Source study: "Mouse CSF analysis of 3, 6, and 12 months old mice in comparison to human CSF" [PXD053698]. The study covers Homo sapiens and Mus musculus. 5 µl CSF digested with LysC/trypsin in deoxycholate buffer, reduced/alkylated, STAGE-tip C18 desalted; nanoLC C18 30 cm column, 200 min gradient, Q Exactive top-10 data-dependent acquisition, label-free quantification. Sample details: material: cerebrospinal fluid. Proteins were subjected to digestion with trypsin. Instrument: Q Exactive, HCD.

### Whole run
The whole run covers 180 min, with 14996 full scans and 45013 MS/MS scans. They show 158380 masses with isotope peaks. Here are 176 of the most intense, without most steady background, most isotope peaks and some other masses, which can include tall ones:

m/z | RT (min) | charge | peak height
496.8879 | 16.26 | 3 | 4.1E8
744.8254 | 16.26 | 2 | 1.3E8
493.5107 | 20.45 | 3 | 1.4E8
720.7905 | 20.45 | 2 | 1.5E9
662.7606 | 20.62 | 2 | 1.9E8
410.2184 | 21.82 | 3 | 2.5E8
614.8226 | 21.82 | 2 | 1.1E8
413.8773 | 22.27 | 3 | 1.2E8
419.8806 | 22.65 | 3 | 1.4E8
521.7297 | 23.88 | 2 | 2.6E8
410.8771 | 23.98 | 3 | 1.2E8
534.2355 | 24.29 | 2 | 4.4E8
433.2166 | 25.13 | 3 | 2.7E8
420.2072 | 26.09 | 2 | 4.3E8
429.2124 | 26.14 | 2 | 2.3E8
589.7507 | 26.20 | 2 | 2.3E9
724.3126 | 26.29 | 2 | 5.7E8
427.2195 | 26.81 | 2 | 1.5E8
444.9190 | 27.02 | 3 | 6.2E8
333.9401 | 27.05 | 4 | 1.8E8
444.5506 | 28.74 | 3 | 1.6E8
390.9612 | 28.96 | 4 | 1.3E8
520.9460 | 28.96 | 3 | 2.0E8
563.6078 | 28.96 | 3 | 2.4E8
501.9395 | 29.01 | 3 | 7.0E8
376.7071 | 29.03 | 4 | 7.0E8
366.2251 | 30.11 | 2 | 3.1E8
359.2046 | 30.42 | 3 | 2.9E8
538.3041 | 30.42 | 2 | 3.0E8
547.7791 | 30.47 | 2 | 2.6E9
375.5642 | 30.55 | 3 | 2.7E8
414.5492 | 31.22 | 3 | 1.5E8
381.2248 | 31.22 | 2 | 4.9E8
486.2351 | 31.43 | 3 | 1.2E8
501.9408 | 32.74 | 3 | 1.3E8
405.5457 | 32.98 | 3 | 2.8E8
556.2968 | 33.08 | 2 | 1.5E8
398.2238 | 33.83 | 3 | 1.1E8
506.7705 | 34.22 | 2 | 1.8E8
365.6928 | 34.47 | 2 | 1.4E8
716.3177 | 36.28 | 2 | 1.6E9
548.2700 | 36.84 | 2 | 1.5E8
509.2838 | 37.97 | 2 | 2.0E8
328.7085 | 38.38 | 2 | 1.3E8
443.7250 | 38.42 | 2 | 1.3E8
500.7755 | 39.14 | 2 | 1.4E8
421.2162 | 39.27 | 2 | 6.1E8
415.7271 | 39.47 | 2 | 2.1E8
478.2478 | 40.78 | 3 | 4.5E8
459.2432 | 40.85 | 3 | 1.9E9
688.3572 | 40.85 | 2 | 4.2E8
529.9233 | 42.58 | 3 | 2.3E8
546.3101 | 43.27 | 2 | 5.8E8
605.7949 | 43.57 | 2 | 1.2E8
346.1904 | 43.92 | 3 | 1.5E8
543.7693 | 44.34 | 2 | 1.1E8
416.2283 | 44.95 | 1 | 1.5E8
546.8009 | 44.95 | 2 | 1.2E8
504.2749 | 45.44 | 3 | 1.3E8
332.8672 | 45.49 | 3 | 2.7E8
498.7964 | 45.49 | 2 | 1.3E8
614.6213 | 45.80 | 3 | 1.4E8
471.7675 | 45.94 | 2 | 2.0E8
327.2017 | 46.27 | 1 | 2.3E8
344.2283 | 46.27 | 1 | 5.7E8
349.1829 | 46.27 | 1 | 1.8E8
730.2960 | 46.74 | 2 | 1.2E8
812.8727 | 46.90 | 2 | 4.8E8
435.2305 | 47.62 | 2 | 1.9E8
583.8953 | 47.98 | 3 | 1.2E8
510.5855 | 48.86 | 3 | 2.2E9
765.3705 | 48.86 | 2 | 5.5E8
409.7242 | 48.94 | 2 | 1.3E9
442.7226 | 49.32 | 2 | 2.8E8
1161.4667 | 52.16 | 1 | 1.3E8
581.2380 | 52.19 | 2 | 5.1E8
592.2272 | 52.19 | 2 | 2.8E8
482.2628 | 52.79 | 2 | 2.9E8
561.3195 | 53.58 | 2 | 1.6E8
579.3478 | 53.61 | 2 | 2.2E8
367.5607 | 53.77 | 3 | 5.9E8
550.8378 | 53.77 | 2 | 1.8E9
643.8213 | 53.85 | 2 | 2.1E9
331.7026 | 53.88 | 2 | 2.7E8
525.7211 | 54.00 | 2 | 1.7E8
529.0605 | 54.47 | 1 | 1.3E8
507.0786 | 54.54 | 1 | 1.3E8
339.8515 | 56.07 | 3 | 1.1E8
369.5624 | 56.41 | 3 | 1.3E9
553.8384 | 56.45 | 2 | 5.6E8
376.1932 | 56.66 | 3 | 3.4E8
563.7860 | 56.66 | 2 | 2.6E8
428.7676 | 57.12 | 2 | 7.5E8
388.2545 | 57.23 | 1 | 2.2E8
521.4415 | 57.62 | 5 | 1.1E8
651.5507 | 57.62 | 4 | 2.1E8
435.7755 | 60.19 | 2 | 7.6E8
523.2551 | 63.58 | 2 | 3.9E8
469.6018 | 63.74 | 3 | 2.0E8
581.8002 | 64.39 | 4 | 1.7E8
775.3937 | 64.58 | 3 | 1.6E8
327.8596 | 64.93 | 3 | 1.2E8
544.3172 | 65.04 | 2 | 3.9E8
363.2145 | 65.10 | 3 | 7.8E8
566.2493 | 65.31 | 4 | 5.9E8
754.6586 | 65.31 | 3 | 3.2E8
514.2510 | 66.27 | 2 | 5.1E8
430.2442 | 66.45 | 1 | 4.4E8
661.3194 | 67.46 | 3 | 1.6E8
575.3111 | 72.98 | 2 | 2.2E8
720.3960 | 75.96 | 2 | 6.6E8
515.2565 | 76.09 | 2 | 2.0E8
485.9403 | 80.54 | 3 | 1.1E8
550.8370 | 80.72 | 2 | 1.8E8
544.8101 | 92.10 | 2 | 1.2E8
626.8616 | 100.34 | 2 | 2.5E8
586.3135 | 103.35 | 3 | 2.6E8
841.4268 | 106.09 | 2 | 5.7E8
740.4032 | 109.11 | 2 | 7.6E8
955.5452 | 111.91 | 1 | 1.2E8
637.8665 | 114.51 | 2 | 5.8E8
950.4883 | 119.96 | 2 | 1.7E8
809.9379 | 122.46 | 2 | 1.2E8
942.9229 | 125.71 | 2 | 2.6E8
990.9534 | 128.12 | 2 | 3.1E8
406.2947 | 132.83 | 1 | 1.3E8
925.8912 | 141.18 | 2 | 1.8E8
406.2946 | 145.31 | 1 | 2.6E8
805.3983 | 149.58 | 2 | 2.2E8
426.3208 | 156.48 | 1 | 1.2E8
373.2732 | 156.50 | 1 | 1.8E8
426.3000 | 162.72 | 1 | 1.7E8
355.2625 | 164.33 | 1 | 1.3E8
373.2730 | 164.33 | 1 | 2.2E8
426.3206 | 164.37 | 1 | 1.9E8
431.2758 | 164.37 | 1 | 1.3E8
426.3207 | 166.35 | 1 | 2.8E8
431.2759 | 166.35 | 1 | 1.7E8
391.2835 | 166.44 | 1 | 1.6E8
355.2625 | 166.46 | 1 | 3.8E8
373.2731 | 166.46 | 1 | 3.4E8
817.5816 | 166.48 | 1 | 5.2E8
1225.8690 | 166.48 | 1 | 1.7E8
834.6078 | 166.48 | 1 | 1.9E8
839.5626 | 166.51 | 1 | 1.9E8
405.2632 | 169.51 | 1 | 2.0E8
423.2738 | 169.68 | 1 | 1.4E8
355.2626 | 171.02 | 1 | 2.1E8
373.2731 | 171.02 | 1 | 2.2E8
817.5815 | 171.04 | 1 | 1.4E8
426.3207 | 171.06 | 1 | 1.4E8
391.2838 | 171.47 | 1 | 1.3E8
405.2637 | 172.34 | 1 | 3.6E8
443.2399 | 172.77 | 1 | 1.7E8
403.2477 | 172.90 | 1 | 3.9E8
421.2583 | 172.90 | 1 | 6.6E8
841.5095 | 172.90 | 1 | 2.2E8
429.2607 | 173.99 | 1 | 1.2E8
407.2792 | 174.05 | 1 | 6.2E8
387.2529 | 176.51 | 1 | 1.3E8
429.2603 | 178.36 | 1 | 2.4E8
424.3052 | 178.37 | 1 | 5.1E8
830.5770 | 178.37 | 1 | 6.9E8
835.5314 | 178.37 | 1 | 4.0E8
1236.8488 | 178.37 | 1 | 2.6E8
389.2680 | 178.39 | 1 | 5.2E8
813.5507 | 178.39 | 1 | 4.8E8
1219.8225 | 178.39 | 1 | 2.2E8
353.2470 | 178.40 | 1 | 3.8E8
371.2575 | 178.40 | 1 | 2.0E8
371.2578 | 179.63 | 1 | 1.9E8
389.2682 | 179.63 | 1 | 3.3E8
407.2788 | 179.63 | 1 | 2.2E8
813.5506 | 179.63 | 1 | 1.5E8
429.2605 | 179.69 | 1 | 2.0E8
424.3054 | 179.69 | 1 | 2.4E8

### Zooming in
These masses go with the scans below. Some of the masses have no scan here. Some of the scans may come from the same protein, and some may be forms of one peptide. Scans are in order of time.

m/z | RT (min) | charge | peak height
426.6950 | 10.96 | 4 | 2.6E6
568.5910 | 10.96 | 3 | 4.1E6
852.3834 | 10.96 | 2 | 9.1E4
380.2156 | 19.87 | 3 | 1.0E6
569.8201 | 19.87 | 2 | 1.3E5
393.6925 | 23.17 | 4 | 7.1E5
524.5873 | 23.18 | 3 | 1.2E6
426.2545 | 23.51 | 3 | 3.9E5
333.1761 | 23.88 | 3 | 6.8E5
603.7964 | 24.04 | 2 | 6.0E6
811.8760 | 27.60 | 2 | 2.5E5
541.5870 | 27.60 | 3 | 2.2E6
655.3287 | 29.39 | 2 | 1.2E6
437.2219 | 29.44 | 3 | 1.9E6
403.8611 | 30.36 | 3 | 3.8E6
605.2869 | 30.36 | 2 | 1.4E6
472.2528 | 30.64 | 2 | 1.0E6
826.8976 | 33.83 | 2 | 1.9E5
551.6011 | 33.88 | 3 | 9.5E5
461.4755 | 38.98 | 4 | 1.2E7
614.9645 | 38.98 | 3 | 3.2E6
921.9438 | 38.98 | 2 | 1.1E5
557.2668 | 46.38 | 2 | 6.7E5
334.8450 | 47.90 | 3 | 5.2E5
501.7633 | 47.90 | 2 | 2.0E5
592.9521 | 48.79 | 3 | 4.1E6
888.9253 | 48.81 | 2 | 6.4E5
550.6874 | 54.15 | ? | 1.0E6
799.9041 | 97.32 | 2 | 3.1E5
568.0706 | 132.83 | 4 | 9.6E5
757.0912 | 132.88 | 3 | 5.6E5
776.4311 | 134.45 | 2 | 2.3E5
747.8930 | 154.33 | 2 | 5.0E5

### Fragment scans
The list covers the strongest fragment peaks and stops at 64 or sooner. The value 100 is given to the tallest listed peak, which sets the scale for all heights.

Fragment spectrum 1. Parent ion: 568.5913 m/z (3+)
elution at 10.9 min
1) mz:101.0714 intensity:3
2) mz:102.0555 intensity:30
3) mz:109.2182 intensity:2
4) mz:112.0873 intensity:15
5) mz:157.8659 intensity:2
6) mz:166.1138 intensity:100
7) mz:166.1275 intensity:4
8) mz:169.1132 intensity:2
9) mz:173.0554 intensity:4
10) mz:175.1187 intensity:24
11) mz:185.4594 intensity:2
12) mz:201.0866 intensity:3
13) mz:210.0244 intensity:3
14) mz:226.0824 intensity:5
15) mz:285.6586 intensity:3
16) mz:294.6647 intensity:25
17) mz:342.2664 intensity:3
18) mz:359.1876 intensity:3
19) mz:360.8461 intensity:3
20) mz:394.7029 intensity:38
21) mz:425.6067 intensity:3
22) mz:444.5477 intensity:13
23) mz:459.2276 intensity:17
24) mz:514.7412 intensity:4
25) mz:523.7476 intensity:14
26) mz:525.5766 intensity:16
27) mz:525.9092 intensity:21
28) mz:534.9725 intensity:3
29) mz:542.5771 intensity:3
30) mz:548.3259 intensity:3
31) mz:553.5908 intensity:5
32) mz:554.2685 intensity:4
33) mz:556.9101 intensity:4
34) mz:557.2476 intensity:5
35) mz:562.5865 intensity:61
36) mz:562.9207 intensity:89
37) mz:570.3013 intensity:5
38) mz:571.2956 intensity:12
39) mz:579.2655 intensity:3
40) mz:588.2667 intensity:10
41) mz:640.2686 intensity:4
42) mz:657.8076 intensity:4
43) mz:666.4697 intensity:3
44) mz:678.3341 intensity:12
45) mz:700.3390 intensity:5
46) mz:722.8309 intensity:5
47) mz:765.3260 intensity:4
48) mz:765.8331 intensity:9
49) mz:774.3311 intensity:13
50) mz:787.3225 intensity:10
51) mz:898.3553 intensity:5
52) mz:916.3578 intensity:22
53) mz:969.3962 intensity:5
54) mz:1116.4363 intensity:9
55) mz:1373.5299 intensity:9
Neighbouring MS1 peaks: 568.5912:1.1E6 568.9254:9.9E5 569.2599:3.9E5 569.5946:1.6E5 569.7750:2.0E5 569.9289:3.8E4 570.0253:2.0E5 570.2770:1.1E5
Candidates: {"ENEREEEAEQERR": 0.99}
Source protein: Neurosecretory protein VGF (Vgf, Q0VGU4)
Explained peaks: 101.0714 imm(Q) | 102.0555 a1 | 112.0873 imm(R-NH3) | 166.1138 y2 2+ | 175.1187 y1 | 201.0866 internal-EA | 226.0824 b2-H2O | 285.6586 y4-H2O 2+ | 294.6647 y4 2+ | 359.1876 y5 2+ | 394.7029 y6 2+ | 444.5477 y10 3+ | 459.2276 y7 2+ | 514.7412 y8-H2O 2+ | 523.7476 y8 2+ | 525.5766 y12 3+ | 525.9092 y12 3+ isotope | 562.5865 p-H2O 3+ | 562.9207 p-NH3 3+ | 570.3013 y4-H2O | 571.2956 y4-NH3 | 579.2655 y9-H2O 2+ | 588.2667 y9 2+ | 640.2686 b5-H2O | 657.8076 y10-NH3 2+ | 700.3390 y5-NH3 | 765.3260 b12 2+ | 787.3225 b6 | 898.3553 b7-H2O | 916.3578 b7 | 969.3962 b8-H2O | 1116.4363 b9 | 1373.5299 b11

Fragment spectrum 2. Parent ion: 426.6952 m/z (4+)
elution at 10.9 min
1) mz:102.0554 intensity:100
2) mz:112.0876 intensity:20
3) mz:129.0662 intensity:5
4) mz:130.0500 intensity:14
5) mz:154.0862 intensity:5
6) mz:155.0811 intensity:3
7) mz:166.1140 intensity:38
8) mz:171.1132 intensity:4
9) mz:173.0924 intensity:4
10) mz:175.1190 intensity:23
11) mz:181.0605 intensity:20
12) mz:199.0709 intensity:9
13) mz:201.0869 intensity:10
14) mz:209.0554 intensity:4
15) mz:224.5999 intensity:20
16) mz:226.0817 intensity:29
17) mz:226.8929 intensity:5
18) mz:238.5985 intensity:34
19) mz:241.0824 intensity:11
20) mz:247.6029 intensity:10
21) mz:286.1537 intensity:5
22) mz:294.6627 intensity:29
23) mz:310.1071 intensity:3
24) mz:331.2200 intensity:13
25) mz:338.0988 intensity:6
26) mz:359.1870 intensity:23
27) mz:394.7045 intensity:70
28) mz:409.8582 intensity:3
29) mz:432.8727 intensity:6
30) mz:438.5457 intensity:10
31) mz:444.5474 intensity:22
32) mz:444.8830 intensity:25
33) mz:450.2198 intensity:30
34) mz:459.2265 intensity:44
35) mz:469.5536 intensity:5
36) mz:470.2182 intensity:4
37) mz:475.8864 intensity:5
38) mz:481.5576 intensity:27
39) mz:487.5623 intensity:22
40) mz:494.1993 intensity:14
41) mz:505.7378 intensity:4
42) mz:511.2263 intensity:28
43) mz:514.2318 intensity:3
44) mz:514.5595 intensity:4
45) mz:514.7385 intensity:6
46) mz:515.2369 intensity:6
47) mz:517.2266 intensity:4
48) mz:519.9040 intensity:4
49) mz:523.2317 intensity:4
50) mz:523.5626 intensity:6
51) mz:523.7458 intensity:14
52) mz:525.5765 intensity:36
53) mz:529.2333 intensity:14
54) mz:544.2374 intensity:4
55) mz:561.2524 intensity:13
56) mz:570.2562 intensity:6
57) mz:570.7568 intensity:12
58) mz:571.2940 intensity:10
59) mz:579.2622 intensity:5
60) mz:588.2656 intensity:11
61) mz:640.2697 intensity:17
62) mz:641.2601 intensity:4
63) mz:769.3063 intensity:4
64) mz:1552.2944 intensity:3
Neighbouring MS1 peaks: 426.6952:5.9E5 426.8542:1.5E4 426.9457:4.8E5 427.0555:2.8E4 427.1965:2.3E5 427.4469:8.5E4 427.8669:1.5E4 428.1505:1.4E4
Same neutral mass as scan 1, at another charge and at about the same time. Shared peaks include scan 1's y4 2+, y5 2+, y6 2+, y7 2+, y8 2+, y9 2+, y10 3+ and y12 3+.
Candidates: {"ENEREEEAEQERR": 0.99}
Source protein: Neurosecretory protein VGF (Vgf, Q0VGU4)
Explained peaks: 102.0554 a1 | 112.0876 imm(R-NH3) | 166.1140 y2 2+ | 173.0924 internal-EA-CO | 175.1190 y1 | 201.0869 internal-EA | 226.0817 b2-H2O | 286.1537 y4-NH3 2+ | 294.6627 y4 2+ | 331.2200 y2 | 359.1870 y5 2+ | 394.7045 y6 2+ | 444.5474 y10 3+ | 444.8830 y10 3+ isotope | 450.2198 y7-H2O 2+ | 459.2265 y7 2+ | 487.5623 y11 3+ | 494.1993 b8 2+ | 511.2263 b4-H2O | 514.7385 y8-H2O 2+ | 515.2369 y8-NH3 2+ | 523.7458 y8 2+ | 525.5765 y12 3+ | 529.2333 b4 | 544.2374 internal-EREE | 571.2940 y4-NH3 | 579.2622 y9-H2O 2+ | 588.2656 y9 2+ | 640.2697 b5-H2O | 641.2601 b5-NH3 | 769.3063 b6-H2O

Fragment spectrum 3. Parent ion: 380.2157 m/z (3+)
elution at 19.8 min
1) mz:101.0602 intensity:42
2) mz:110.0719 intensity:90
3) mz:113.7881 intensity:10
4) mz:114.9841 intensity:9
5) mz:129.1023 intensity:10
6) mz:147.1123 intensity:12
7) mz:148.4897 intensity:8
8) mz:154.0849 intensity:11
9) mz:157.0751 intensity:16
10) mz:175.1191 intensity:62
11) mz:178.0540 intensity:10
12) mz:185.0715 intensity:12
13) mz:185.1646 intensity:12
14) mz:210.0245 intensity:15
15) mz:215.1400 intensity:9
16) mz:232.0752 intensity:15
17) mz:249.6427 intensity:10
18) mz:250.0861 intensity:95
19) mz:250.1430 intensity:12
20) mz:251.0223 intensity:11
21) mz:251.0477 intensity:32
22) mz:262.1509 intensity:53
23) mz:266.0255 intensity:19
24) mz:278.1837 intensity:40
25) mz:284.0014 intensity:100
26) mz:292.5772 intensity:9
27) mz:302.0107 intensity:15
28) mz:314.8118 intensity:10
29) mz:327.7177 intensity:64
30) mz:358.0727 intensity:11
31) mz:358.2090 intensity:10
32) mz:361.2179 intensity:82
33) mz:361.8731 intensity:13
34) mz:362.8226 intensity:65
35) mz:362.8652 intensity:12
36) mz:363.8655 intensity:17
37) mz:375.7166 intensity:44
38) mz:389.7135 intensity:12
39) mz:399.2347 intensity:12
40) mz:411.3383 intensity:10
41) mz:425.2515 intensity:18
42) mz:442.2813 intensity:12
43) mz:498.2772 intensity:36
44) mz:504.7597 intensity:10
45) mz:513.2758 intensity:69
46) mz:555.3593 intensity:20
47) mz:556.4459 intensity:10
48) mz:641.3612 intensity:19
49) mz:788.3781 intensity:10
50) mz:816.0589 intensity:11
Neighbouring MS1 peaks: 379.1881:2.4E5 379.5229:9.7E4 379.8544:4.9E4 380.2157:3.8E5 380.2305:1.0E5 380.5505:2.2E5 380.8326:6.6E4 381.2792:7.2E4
Candidates: {"LERLEHVSR": 0.99}
Source protein: Murinoglobulin-1 (Mug1, P28665)
Explained peaks: 110.0719 imm(H) | 175.1191 y1 | 215.1400 a2 | 249.6427 y4 2+ | 262.1509 y2 | 361.2179 y3 | 389.7135 b6 2+ | 399.2347 b3 | 498.2772 y4 | 504.7597 y8-NH3 2+ | 513.2758 y8 2+ | 641.3612 b5

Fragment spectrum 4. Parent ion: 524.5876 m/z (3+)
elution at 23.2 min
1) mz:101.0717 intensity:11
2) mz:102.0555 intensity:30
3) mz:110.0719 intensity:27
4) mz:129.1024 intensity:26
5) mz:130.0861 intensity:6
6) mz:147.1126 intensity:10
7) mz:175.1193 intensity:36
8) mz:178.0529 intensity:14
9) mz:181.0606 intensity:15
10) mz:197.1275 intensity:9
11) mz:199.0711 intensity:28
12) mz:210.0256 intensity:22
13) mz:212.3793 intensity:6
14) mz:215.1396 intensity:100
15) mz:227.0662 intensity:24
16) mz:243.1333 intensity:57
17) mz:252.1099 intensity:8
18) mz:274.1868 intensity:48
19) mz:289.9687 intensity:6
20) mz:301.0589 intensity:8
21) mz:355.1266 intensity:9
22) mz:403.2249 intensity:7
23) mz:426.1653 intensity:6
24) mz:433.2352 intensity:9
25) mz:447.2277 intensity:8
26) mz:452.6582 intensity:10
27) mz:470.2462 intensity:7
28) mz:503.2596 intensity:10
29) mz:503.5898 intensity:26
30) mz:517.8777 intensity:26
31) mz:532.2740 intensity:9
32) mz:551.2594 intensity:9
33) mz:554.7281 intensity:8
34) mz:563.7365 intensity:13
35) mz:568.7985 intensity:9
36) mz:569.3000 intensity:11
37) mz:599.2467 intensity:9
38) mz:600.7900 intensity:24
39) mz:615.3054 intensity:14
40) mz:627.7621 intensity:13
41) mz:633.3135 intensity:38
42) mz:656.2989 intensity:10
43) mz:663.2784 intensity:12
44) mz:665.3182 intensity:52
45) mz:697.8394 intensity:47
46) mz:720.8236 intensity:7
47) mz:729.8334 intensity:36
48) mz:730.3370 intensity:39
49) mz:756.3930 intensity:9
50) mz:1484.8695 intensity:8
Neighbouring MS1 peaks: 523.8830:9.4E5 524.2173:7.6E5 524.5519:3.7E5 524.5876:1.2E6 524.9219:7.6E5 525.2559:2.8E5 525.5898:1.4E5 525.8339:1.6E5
Candidates: {"LEEVREHM(ox)EEVR": 0.99}
Source protein: Apolipoprotein E (Apoe, P08226)
Explained peaks: 102.0555 imm(E) | 110.0719 imm(H) | 175.1193 y1 | 215.1396 a2 | 243.1333 b2 | 274.1868 y2 | 403.2249 y3 | 447.2277 b7 2+ | 532.2740 y4 | 551.2594 y8 2+ | 568.7985 y9-CH4SO 2+ | 569.3000 y9-CH4SO 2+ isotope | 600.7900 y9 2+ | 615.3054 y5-CH4SO | 633.3135 y10-CH4SO 2+ | 656.2989 y10-H2O 2+ | 665.3182 y10 2+ | 697.8394 y11-CH4SO 2+ | 720.8236 y11-H2O 2+ | 729.8334 y11 2+ | 730.3370 y11 2+ isotope | 756.3930 b6

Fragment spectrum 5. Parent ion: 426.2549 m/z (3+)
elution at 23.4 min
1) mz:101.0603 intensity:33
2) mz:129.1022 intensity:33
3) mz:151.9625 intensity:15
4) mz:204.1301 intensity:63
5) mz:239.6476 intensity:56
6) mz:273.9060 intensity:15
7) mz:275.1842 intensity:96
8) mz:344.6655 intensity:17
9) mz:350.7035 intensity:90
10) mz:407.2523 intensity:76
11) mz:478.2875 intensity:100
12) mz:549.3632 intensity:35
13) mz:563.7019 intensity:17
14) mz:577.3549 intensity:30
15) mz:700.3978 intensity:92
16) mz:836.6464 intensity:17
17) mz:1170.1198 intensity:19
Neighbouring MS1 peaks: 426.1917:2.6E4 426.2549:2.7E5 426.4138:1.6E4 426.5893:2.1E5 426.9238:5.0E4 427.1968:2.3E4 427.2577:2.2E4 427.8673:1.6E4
Candidates: {"RLHAVPAANTVK": 0.90}
Source protein: Fibroblast growth factor receptor 2 (FGFR2, P21802, Homo sapiens)
Explained peaks: 129.1022 y1-H2O | 204.1301 b3 2+ | 239.6476 b4 2+ | 350.7035 y7 2+ | 407.2523 b3 | 478.2875 b4 | 549.3632 a5 | 577.3549 b5 | 700.3978 y7

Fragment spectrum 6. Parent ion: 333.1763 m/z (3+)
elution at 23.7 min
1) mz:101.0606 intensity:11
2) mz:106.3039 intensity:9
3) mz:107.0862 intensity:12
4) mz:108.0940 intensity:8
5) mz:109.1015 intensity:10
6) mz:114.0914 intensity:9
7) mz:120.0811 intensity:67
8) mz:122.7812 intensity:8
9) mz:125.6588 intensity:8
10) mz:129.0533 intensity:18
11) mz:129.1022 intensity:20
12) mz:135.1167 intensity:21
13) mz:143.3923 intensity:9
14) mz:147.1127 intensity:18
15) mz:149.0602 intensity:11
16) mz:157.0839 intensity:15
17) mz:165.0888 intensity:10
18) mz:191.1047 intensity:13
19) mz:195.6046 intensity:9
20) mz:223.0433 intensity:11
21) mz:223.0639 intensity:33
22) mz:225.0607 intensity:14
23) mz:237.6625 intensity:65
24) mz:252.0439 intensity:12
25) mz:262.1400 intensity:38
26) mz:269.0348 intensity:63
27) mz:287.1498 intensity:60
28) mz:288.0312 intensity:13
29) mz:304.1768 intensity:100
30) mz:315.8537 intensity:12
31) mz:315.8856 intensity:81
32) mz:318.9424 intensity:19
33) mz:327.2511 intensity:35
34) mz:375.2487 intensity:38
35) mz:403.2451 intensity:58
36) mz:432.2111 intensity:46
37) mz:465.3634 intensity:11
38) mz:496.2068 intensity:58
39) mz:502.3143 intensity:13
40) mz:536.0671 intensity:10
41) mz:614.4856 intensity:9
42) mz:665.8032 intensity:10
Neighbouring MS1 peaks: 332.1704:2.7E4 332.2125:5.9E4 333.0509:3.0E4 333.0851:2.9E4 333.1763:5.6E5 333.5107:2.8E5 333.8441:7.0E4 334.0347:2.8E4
Candidates: {"FRVVSM(ox)DK": 0.99}
Source protein: Murinoglobulin-1 (Mug1, P28665) (or a close relative)
Explained peaks: 120.0811 imm(F) | 129.1022 y1-H2O | 147.1127 y1 | 262.1400 y2 | 287.1498 b2-NH3 | 304.1768 b2 | 375.2487 a3 | 403.2451 b3 | 432.2111 y4-CH4SO | 496.2068 y4 | 502.3143 b4

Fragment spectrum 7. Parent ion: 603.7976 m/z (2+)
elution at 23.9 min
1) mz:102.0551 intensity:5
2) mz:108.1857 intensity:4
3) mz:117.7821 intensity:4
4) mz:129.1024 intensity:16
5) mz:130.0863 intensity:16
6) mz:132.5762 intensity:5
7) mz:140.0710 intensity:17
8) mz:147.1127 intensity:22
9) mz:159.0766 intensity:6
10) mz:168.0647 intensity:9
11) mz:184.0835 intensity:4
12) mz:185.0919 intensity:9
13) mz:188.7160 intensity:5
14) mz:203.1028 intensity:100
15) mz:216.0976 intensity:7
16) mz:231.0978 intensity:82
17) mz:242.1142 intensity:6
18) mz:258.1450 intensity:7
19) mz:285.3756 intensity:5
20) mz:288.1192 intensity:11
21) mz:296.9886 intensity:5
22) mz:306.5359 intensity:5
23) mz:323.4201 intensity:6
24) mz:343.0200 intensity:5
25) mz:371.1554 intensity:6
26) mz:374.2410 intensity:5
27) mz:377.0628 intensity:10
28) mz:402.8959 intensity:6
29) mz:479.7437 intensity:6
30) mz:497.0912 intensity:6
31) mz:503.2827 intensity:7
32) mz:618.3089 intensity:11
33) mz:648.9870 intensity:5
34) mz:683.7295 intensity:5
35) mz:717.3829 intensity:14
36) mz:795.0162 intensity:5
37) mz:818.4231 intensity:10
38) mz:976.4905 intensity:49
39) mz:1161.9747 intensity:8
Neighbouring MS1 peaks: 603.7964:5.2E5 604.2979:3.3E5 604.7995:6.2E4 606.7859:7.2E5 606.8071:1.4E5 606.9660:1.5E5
Candidates: {"TEGTTVDEVQK": 0.99}
Source protein: Complement component C8 alpha chain (C8a, Q8K182)
Explained peaks: 102.0551 imm(E) | 129.1024 y1-H2O | 130.0863 y1-NH3 | 147.1127 y1 | 159.0766 internal-GT | 203.1028 a2 | 231.0978 b2 | 258.1450 y2-NH3 | 288.1192 b3 | 371.1554 b4-H2O | 374.2410 y3 | 479.7437 y9-H2O 2+ | 503.2827 y4 | 618.3089 y5 | 717.3829 y6 | 818.4231 y7 | 976.4905 y9

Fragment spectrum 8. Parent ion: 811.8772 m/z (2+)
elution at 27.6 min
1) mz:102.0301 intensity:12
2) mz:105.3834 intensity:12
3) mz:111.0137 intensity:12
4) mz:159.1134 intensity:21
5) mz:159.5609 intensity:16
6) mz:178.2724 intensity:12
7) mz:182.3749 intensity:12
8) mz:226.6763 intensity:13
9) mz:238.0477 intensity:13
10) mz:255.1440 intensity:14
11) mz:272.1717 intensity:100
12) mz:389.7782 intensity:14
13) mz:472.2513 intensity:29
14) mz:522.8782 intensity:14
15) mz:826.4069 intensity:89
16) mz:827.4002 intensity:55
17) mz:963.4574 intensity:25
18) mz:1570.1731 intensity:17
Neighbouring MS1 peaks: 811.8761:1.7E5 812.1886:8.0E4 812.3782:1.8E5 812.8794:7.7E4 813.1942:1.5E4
Candidates: {"SVTDQEHPAADAEPR": 0.90}
Source protein: Delta and Notch-like epidermal growth factor-related receptor (Dner, Q8JZM4)
Explained peaks: 159.1134 a2 | 255.1440 y2-NH3 | 272.1717 y2 | 472.2513 y4 | 826.4069 y8 | 963.4574 y9

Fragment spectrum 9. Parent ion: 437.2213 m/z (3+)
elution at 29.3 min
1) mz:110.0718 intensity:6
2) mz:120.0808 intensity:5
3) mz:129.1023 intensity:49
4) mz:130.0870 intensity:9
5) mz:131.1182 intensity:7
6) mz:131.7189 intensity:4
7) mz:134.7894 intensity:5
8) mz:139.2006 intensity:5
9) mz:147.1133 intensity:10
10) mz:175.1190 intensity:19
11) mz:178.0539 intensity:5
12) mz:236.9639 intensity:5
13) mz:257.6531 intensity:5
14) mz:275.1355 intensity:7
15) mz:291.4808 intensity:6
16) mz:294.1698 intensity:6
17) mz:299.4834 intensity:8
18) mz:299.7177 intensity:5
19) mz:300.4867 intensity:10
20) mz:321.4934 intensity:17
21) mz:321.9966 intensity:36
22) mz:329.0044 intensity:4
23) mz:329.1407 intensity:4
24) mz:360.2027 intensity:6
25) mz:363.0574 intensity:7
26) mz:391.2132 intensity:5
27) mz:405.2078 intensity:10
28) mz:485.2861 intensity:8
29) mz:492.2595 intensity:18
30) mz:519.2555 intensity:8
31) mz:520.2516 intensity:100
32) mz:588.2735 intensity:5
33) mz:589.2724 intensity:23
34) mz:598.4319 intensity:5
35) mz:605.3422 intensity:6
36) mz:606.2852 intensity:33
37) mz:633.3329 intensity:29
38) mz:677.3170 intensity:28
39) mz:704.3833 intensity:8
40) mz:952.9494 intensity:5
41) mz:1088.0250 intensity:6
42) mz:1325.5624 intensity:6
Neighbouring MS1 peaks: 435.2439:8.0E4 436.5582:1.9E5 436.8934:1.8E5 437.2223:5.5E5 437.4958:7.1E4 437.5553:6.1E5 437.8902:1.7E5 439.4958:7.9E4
Candidates: {"RFSEIASNTER": 0.99}
Source protein: Chitinase-3-like protein 1 (Chi3l1, Q61362)
Explained peaks: 120.0808 imm(F) | 175.1190 y1 | 391.2132 b3 | 405.2078 y3 | 492.2595 a4 | 519.2555 y4 | 520.2516 b4 | 588.2735 y5-H2O | 605.3422 a5 | 606.2852 y5 | 633.3329 b5 | 677.3170 y6 | 704.3833 b6

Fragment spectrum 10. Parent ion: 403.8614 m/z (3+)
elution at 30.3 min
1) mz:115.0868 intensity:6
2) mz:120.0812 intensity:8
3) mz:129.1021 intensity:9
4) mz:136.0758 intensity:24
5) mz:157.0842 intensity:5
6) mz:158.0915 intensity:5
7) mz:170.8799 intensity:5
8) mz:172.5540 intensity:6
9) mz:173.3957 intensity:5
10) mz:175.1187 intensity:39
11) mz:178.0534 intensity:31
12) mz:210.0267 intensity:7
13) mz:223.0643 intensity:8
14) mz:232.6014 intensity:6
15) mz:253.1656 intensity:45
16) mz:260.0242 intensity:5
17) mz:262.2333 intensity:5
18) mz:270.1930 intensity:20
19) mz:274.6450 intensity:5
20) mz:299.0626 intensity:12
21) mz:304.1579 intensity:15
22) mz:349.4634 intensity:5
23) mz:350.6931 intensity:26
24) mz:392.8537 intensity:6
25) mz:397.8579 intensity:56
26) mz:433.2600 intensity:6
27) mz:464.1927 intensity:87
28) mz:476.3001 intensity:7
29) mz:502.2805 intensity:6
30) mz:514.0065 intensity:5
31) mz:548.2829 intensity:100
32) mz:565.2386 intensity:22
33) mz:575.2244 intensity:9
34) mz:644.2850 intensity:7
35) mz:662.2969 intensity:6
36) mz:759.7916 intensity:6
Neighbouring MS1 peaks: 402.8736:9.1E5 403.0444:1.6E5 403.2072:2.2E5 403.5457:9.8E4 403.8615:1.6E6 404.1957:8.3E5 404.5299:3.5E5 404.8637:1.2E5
Candidates: {"LRYDPTC(cam)ER": 0.99}
Source protein: Complement component C8 alpha chain (C8a, Q8K182)
Explained peaks: 136.0758 imm(Y) | 158.0915 y1-NH3 | 175.1187 y1 | 232.6014 y3 2+ | 253.1656 b2-NH3 | 270.1930 b2 | 274.6450 b4 2+ | 304.1579 y2 | 397.8579 p-H2O 3+ | 433.2600 b3 | 464.1927 y3 | 548.2829 b4 | 565.2386 y4 | 644.2850 y5-H2O | 662.2969 y5

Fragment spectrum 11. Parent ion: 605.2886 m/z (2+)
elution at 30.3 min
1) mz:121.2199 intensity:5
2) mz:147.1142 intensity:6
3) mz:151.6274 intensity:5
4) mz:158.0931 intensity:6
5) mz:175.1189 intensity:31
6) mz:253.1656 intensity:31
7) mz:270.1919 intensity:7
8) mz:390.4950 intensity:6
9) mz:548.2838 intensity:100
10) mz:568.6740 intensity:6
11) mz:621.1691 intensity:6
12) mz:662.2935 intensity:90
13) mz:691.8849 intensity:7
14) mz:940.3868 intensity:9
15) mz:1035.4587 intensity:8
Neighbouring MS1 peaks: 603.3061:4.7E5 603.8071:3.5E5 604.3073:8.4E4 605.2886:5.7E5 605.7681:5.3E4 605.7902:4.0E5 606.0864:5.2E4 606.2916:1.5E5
The same neutral mass as scan 10, in a different charge state and at about the same time. Shared peaks include scan 10's b2, b4, y1 and y5.
Candidates: {"LRYDPTC(cam)ER": 0.90}
Source protein: Complement component C8 alpha chain (C8a, Q8K182)
Explained peaks: 158.0931 y1-NH3 | 175.1189 y1 | 253.1656 b2-NH3 | 270.1919 b2 | 548.2838 b4 | 662.2935 y5 | 940.3868 y7 | 1035.4587 b8

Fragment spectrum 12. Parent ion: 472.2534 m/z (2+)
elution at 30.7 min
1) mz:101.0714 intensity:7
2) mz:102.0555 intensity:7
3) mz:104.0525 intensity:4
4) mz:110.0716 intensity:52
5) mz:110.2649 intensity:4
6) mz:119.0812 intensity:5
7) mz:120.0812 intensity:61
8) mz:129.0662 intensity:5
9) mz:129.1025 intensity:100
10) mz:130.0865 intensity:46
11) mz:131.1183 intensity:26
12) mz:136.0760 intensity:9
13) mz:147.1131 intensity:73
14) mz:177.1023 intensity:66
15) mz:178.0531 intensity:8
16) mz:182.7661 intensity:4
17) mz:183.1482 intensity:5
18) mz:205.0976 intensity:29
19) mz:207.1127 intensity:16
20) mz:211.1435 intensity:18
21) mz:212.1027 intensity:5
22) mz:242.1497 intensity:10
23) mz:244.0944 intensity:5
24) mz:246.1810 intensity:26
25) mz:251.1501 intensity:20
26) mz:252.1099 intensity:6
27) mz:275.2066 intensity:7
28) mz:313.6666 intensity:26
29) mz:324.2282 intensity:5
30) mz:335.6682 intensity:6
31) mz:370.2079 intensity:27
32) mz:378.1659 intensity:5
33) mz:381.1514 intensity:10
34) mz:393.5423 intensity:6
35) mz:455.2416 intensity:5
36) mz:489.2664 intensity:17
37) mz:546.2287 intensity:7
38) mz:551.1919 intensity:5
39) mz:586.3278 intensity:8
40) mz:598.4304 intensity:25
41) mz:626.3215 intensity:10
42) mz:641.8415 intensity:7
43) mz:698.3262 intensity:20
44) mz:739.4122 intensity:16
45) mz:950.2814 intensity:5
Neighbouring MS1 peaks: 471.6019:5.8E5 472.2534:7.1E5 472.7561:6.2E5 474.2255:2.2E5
Candidates: {"GFLHNEVK": 0.99}
Source protein: Proteoglycan 4 (Prg4, Q9JM99)
Explained peaks: 102.0555 imm(E) | 110.0716 imm(H) | 120.0812 imm(F) | 129.1025 y1-H2O | 130.0865 y1-NH3 | 147.1131 y1 | 177.1023 a2 | 205.0976 b2 | 244.0944 internal-NE | 246.1810 y2 | 251.1501 internal-LH | 252.1099 internal-HN | 313.6666 y5 2+ | 370.2079 y6 2+ | 381.1514 internal-HNE | 455.2416 b4 | 489.2664 y4 | 626.3215 y5 | 698.3262 b6 | 739.4122 y6

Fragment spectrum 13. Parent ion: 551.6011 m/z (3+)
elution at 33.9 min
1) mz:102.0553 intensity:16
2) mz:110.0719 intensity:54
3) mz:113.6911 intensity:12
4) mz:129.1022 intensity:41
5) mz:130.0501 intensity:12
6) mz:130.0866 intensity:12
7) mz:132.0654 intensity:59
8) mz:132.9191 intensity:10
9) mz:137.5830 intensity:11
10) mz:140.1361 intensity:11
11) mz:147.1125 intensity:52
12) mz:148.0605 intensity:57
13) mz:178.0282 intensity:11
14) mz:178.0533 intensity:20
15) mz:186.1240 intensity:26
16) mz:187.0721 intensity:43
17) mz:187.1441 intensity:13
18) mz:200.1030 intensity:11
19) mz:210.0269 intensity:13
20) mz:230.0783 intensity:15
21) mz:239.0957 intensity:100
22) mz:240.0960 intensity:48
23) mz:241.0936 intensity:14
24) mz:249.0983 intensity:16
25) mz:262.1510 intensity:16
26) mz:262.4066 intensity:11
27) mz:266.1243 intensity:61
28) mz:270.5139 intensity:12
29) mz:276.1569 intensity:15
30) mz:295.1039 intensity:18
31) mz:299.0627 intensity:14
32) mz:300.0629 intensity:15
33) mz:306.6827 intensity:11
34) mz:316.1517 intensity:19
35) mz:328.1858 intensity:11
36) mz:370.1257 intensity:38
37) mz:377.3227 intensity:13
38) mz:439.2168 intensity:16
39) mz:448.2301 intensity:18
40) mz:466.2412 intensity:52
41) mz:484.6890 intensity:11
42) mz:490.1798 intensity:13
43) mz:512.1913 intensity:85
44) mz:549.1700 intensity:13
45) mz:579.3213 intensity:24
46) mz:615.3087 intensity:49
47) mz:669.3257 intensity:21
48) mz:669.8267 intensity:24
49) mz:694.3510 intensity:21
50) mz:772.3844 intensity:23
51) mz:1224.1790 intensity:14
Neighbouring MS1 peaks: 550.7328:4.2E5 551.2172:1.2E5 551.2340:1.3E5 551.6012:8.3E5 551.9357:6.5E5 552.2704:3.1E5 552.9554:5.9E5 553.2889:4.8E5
Candidates: {"HQTVLDNTEGKNPAE": 0.99}
Source protein: Serotransferrin (Tf, Q921I1)
Explained peaks: 102.0553 imm(E) | 110.0719 imm(H) | 130.0501 y1-H2O | 148.0605 y1 | 249.0983 b2-NH3 | 266.1243 b2 | 316.1517 y3 | 328.1858 internal-VLD | 448.2301 b4-H2O | 466.2412 b4 | 579.3213 b5 | 615.3087 y6 | 669.3257 b12 2+ | 669.8267 b12 2+ isotope | 694.3510 b6

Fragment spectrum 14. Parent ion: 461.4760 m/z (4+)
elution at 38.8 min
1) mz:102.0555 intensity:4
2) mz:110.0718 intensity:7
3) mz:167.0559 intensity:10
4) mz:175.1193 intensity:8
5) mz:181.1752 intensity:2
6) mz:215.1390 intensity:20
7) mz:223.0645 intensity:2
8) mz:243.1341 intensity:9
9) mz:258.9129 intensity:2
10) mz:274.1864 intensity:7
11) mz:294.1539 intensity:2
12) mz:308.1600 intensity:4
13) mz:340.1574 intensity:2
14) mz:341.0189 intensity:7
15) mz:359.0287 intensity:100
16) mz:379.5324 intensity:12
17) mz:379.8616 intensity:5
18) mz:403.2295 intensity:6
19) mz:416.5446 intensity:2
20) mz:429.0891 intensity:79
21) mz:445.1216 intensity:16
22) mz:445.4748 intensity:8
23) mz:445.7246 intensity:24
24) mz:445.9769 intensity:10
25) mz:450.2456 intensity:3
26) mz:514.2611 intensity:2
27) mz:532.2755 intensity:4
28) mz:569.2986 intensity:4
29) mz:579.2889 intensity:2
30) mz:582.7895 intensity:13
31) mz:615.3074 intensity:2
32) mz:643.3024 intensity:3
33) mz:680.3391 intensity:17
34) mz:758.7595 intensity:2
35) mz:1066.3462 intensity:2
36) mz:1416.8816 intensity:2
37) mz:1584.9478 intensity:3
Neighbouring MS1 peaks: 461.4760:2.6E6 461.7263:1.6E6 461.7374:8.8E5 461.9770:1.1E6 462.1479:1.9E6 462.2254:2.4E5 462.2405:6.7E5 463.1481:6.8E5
Relative to scan 4, the neutral mass is about 271.13 Da heavier. Recurring here: scan 4's y1, y2, y3 and y4. Moved by the same mass, divided by the ion's charge: that scan's b2 to 514.2611 (b4 here), b7 2+ to 582.7895 (b9 2+ here).
Candidates: {"DRLEEVREHM(ox)EEVR": 0.90}
Source protein: Apolipoprotein E (Apoe, P08226)
Explained peaks: 102.0555 imm(E) | 110.0718 imm(H) | 175.1193 y1 | 274.1864 y2 | 308.1600 y5-CH4SO 2+ | 340.1574 y5 2+ | 403.2295 y3 | 445.4748 p-CH4SO 4+ | 514.2611 b4 | 532.2755 y4 | 582.7895 b9 2+ | 615.3074 a5 | 643.3024 b5

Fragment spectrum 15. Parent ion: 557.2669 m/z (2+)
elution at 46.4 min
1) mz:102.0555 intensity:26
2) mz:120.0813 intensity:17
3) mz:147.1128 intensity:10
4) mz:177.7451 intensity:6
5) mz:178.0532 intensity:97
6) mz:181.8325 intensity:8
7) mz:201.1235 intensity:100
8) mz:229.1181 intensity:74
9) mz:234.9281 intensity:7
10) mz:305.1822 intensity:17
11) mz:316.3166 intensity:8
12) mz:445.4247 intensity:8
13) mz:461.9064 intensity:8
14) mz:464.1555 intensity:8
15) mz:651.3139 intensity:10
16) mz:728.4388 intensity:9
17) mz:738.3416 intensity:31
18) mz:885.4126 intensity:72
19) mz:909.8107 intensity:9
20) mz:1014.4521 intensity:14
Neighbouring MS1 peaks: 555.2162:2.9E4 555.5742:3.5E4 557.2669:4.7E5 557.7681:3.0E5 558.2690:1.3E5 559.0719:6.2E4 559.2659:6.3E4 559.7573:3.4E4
Candidates: {"VEFSSC(cam)VGTK": 0.99}
Source protein: Cadherin-4 (Cdh4, P39038)
Explained peaks: 102.0555 imm(E) | 120.0813 imm(F) | 147.1128 y1 | 201.1235 a2 | 229.1181 b2 | 305.1822 y3 | 651.3139 y6 | 738.3416 y7 | 885.4126 y8 | 1014.4521 y9

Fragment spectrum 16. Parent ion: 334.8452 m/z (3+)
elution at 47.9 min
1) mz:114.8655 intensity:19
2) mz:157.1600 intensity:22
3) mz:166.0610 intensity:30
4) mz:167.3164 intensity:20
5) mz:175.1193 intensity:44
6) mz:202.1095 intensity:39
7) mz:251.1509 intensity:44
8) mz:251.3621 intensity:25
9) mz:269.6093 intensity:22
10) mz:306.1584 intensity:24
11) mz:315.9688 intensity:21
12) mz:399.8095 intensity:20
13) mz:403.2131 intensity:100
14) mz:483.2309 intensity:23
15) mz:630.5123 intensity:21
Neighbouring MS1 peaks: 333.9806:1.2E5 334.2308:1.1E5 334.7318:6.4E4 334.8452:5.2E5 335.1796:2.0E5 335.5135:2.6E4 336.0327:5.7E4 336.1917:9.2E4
Candidates: {"IHYSVPMR": 0.95}
Source protein: Proteoglycan 4 (Prg4, Q9JM99)
Explained peaks: 175.1193 y1 | 202.1095 y3 2+ | 251.1509 b2 | 306.1584 y2 | 403.2131 y3 | 483.2309 b4-H2O

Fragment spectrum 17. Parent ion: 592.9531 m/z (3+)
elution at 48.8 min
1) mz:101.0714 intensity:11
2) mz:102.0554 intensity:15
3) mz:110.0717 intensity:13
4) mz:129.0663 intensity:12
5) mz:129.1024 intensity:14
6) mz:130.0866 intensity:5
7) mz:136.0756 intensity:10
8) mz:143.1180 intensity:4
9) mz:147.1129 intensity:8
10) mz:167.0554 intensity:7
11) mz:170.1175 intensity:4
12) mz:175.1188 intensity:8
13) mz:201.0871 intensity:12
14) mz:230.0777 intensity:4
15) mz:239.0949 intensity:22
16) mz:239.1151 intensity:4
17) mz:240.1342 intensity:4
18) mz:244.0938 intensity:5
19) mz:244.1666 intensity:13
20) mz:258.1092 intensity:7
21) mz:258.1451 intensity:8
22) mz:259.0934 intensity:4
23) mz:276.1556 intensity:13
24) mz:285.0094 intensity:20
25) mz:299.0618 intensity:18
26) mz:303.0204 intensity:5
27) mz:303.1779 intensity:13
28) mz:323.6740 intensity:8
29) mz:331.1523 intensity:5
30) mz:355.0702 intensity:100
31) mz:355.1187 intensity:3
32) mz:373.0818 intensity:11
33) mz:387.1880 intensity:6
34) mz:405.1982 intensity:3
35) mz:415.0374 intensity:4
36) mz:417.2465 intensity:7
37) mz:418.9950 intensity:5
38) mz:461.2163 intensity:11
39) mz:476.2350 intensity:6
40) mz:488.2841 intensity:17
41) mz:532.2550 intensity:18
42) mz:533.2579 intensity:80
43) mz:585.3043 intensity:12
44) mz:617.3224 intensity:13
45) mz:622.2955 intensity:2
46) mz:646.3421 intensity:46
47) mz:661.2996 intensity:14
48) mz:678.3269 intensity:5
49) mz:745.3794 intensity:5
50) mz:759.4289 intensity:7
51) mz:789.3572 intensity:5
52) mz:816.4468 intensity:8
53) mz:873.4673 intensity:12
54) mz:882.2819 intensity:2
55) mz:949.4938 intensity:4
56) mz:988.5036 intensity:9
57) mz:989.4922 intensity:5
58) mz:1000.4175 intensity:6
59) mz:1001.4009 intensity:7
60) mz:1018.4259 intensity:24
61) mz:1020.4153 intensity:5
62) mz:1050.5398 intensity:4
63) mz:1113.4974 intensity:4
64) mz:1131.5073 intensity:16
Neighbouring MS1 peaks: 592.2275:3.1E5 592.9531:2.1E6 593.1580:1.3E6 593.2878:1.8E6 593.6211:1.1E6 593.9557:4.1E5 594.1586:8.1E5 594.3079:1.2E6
Candidates: {"KGSGMAEQDGGLIGAEEK": 0.99}
Source protein: Amyloid beta precursor like protein 2 (Aplp2, Q06335)
Explained peaks: 101.0714 imm(Q) | 102.0554 imm(E) | 129.0663 internal-GA | 129.1024 y1-H2O | 130.0866 y1-NH3 | 147.1129 y1 | 201.0871 internal-AE | 230.0777 internal-DGG | 244.0938 internal-QD | 258.1092 internal-EQ | 258.1451 y2-H2O | 259.0934 internal-EE | 276.1556 y2 | 323.6740 y6 2+ | 331.1523 b7 2+ | 387.1880 y3-H2O | 405.1982 y3 | 461.2163 b5 | 476.2350 y4 | 532.2550 b6 | 533.2579 y5 | 646.3421 y6 | 661.2996 b7 | 759.4289 y7 | 789.3572 b8 | 816.4468 y8 | 873.4673 y9 | 988.5036 y10 | 1000.4175 b11-H2O | 1001.4009 b11-NH3 | 1018.4259 b11 | 1113.4974 b12-H2O | 1131.5073 b12

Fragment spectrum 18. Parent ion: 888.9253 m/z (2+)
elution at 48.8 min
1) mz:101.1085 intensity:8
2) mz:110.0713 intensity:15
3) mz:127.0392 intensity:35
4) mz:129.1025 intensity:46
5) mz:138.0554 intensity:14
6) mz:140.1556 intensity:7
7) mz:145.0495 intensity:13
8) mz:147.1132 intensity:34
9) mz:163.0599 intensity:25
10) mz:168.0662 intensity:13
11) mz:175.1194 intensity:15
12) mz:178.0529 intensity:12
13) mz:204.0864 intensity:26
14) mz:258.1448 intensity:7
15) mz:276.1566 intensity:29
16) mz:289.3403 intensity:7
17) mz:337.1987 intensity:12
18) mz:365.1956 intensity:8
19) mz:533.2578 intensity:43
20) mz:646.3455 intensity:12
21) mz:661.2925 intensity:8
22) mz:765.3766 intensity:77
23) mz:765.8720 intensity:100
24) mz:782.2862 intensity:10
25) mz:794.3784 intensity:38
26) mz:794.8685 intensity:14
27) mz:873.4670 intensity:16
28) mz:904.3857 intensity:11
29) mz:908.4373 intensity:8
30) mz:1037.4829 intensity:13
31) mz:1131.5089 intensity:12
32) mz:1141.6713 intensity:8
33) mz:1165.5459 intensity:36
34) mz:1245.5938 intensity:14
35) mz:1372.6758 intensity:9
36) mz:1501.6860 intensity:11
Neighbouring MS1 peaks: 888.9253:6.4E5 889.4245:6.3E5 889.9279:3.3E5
The same neutral mass as scan 17, at another charge and at about the same time. Shared peaks include scan 17's b7, b12, y1, y2, y5, y6 and y9.
Candidates: {"KGSGMAEQDGGLIGAEEK": 0.90}
Source protein: Amyloid beta precursor like protein 2 (Aplp2, Q06335)
Explained peaks: 101.1085 a1 | 129.1025 y1-H2O | 147.1132 y1 | 258.1448 y2-H2O | 276.1566 y2 | 533.2578 y5 | 646.3455 y6 | 661.2925 b7 | 873.4670 y9 | 904.3857 b9 | 1131.5089 b12 | 1245.5938 y12 | 1372.6758 b15 | 1501.6860 b16

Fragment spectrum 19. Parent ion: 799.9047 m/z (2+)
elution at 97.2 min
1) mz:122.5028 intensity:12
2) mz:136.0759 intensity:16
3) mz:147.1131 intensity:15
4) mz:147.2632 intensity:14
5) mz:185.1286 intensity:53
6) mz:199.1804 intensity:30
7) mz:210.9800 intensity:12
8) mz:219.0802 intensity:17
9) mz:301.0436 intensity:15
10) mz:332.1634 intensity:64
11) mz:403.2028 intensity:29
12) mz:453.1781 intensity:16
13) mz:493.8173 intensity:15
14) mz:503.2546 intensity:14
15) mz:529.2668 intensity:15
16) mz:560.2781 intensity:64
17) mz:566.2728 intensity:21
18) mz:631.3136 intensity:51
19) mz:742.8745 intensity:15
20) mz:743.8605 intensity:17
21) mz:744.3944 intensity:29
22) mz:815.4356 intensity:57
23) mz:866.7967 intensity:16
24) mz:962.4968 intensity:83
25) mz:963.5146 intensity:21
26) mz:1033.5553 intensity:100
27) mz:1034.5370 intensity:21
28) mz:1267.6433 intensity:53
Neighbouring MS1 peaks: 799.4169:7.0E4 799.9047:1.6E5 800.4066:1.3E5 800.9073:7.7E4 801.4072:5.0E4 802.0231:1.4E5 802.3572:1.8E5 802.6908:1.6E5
Candidates: {"ALM(ox)AYAFALAGNQNK": 0.99}
Source protein: Murinoglobulin-1 (Mug1, P28665)
Explained peaks: 136.0759 imm(Y) | 147.1131 y1 | 185.1286 b2 | 219.0802 internal-M(ox)A | 332.1634 b3 | 403.2028 b4 | 453.1781 internal-M(ox)AYA | 503.2546 y4 | 560.2781 y5 | 566.2728 b5 | 631.3136 y6 | 744.3944 y7 | 815.4356 y8 | 962.4968 y9 | 1033.5553 y10 | 1267.6433 y12

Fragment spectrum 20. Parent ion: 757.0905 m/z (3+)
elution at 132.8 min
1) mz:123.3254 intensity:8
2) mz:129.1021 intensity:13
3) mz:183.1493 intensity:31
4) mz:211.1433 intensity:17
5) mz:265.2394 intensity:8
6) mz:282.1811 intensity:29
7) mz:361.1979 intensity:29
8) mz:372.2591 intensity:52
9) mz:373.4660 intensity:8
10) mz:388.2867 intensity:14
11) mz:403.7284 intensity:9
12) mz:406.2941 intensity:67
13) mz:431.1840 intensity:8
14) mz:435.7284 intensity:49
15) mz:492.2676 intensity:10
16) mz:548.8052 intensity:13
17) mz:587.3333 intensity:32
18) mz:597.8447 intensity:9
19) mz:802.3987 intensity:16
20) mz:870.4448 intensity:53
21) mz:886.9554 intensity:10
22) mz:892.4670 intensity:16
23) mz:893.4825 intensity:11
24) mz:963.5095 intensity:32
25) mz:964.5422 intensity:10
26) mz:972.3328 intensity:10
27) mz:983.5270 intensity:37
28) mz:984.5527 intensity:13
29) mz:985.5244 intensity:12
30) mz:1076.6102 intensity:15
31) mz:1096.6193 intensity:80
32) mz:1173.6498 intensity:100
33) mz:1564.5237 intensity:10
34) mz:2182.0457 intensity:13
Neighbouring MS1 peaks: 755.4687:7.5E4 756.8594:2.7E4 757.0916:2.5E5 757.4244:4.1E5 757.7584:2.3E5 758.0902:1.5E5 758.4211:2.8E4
Candidates: {"M(ox)LRPLNELLPLAYIEDPKK": 0.90}
Source protein: Murinoglobulin-1 (Mug1, P28665)
Explained peaks: 129.1021 y1-H2O | 183.1493 internal-PL-CO | 211.1433 internal-PL | 282.1811 internal-PLA | 372.2591 y3 | 435.7284 b7 2+ | 492.2676 b8 2+ | 548.8052 b9 2+ | 587.3333 y10 2+ | 870.4448 b7 | 892.4670 y7 | 963.5095 y8 | 983.5270 b8 | 1076.6102 y9 | 1096.6193 b9 | 1173.6498 y10

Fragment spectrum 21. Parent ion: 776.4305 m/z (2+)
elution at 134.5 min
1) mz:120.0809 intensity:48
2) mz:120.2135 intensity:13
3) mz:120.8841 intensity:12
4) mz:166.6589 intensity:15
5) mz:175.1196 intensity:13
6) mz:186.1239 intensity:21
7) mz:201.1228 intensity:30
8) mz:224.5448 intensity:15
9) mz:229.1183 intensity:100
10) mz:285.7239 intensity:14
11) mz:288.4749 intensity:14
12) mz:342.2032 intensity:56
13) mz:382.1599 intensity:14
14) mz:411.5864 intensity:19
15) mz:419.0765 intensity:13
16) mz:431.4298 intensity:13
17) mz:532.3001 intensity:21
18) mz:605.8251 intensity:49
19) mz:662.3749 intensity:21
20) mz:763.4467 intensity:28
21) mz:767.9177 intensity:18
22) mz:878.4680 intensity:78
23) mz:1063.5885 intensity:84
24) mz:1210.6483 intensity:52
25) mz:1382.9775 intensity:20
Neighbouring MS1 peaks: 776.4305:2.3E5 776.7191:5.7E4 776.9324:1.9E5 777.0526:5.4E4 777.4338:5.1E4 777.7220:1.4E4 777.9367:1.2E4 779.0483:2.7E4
Candidates: {"DLLFK(cam)DSAFGLLR": 0.75}
Source protein: Serotransferrin (Tf, Q921I1), if the peptide is right
Explained peaks: 120.0809 imm(F) | 175.1196 y1 | 201.1228 a2 | 229.1183 b2 | 342.2032 b3 | 532.3001 y9 2+ | 605.8251 y10 2+ | 662.3749 y11 2+ | 763.4467 y7 | 767.9177 p-NH3 2+ | 878.4680 y8 | 1063.5885 y9 | 1210.6483 y10

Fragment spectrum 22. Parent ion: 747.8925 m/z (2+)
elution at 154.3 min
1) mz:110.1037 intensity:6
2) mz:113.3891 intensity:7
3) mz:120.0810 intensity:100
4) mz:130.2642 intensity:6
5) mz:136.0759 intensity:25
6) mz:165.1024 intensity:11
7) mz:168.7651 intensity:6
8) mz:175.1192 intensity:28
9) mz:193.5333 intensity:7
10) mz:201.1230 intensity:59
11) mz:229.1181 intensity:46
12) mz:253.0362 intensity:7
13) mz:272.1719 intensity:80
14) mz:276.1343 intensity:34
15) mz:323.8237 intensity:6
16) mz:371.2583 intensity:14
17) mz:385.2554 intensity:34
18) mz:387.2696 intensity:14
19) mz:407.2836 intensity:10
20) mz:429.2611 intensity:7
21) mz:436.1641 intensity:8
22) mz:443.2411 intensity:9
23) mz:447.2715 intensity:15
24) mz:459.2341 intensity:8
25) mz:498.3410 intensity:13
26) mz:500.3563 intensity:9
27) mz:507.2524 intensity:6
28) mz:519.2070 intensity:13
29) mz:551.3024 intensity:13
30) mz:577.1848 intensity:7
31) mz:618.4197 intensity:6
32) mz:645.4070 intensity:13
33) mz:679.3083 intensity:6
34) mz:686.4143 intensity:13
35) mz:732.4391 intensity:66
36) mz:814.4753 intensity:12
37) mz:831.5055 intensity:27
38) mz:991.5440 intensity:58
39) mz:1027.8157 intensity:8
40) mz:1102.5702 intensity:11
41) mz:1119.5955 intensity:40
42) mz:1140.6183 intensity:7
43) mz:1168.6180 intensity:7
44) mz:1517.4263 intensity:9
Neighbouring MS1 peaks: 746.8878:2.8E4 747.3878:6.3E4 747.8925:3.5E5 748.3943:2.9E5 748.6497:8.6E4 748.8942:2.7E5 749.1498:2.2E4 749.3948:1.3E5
Candidates: {"DLFQC(cam)VSFIIPR": 0.99}
Source protein: Murinoglobulin-1 (Mug1, P28665)
Explained peaks: 120.0810 imm(F) | 175.1192 y1 | 201.1230 a2 | 229.1181 b2 | 272.1719 y2 | 276.1343 internal-FQ | 385.2554 y3 | 436.1641 internal-FQC(cam) | 498.3410 y4 | 551.3024 y9-H2O 2+ | 645.4070 y5 | 732.4391 y6 | 814.4753 y7-NH3 | 831.5055 y7 | 991.5440 y8 | 1102.5702 y9-NH3 | 1119.5955 y9

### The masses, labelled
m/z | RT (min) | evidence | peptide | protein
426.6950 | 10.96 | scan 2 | ENEREEEAEQERR | Vgf
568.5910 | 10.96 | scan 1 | ENEREEEAEQERR | Vgf
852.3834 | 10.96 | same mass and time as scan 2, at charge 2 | ENEREEEAEQERR | Vgf
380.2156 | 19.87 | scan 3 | LERLEHVSR | Mug1
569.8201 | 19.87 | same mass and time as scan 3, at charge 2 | LERLEHVSR | Mug1
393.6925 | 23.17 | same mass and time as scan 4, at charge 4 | LEEVREHM(ox)EEVR | Apoe
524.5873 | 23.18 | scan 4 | LEEVREHM(ox)EEVR | Apoe
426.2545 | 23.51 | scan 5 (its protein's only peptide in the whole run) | RLHAVPAANTVK | FGFR2 (rests on one peptide)
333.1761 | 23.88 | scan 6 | FRVVSM(ox)DK | Mug1 (or a close relative)
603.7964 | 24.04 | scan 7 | TEGTTVDEVQK | C8a
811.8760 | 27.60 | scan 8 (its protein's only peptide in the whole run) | SVTDQEHPAADAEPR | Dner (rests on one peptide)
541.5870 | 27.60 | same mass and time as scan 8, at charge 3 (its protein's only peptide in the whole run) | SVTDQEHPAADAEPR | Dner (rests on one peptide)
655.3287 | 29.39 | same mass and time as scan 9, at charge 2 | RFSEIASNTER | Chi3l1
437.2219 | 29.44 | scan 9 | RFSEIASNTER | Chi3l1
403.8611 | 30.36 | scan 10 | LRYDPTC(cam)ER | C8a
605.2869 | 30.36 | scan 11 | LRYDPTC(cam)ER | C8a
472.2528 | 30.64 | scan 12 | GFLHNEVK | Prg4
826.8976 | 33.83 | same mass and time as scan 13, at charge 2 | HQTVLDNTEGKNPAE | Tf
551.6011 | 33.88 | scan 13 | HQTVLDNTEGKNPAE | Tf
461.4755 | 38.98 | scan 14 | DRLEEVREHM(ox)EEVR | Apoe
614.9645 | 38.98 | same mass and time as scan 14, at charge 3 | DRLEEVREHM(ox)EEVR | Apoe
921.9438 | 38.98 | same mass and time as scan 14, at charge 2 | DRLEEVREHM(ox)EEVR | Apoe
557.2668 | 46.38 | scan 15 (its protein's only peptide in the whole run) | VEFSSC(cam)VGTK | Cdh4 (rests on one peptide)
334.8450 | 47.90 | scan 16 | IHYSVPMR | Prg4
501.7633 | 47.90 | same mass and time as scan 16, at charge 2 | IHYSVPMR | Prg4
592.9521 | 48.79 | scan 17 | KGSGMAEQDGGLIGAEEK | Aplp2
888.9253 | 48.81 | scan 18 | KGSGMAEQDGGLIGAEEK | Aplp2
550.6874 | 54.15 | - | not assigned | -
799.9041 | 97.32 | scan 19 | ALM(ox)AYAFALAGNQNK | Mug1
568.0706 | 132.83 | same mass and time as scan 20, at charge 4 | M(ox)LRPLNELLPLAYIEDPKK | Mug1
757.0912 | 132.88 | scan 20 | M(ox)LRPLNELLPLAYIEDPKK | Mug1
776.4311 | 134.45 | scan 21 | DLLFK(cam)DSAFGLLR (uncertain) | Tf, if the peptide is right
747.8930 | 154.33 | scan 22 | DLFQC(cam)VSFIIPR | Mug1

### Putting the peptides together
- Scans 3, 6, 19, 20 and 22: 5 peptides of Murinoglobulin-1 (Mug1, P28665). These scans cover residues 82-93, 146-172, 1150-1164 and 1401-1409 of its 1476 residues. 1 of the peptides could also come from a close relative.
- Scans 4 and 14: 2 peptides of Apolipoprotein E (Apoe, P08226). These scans cover residues 237-250 of its 311 residues.
- Scans 7, 10 and 11: 2 peptides of Complement component C8 alpha chain (C8a, Q8K182). These scans cover residues 188-196 and 364-374 of its 587 residues.
- Scans 12 and 16: 2 peptides of Proteoglycan 4 (Prg4, Q9JM99). These scans cover residues 967-974 and 981-988 of its 1054 residues.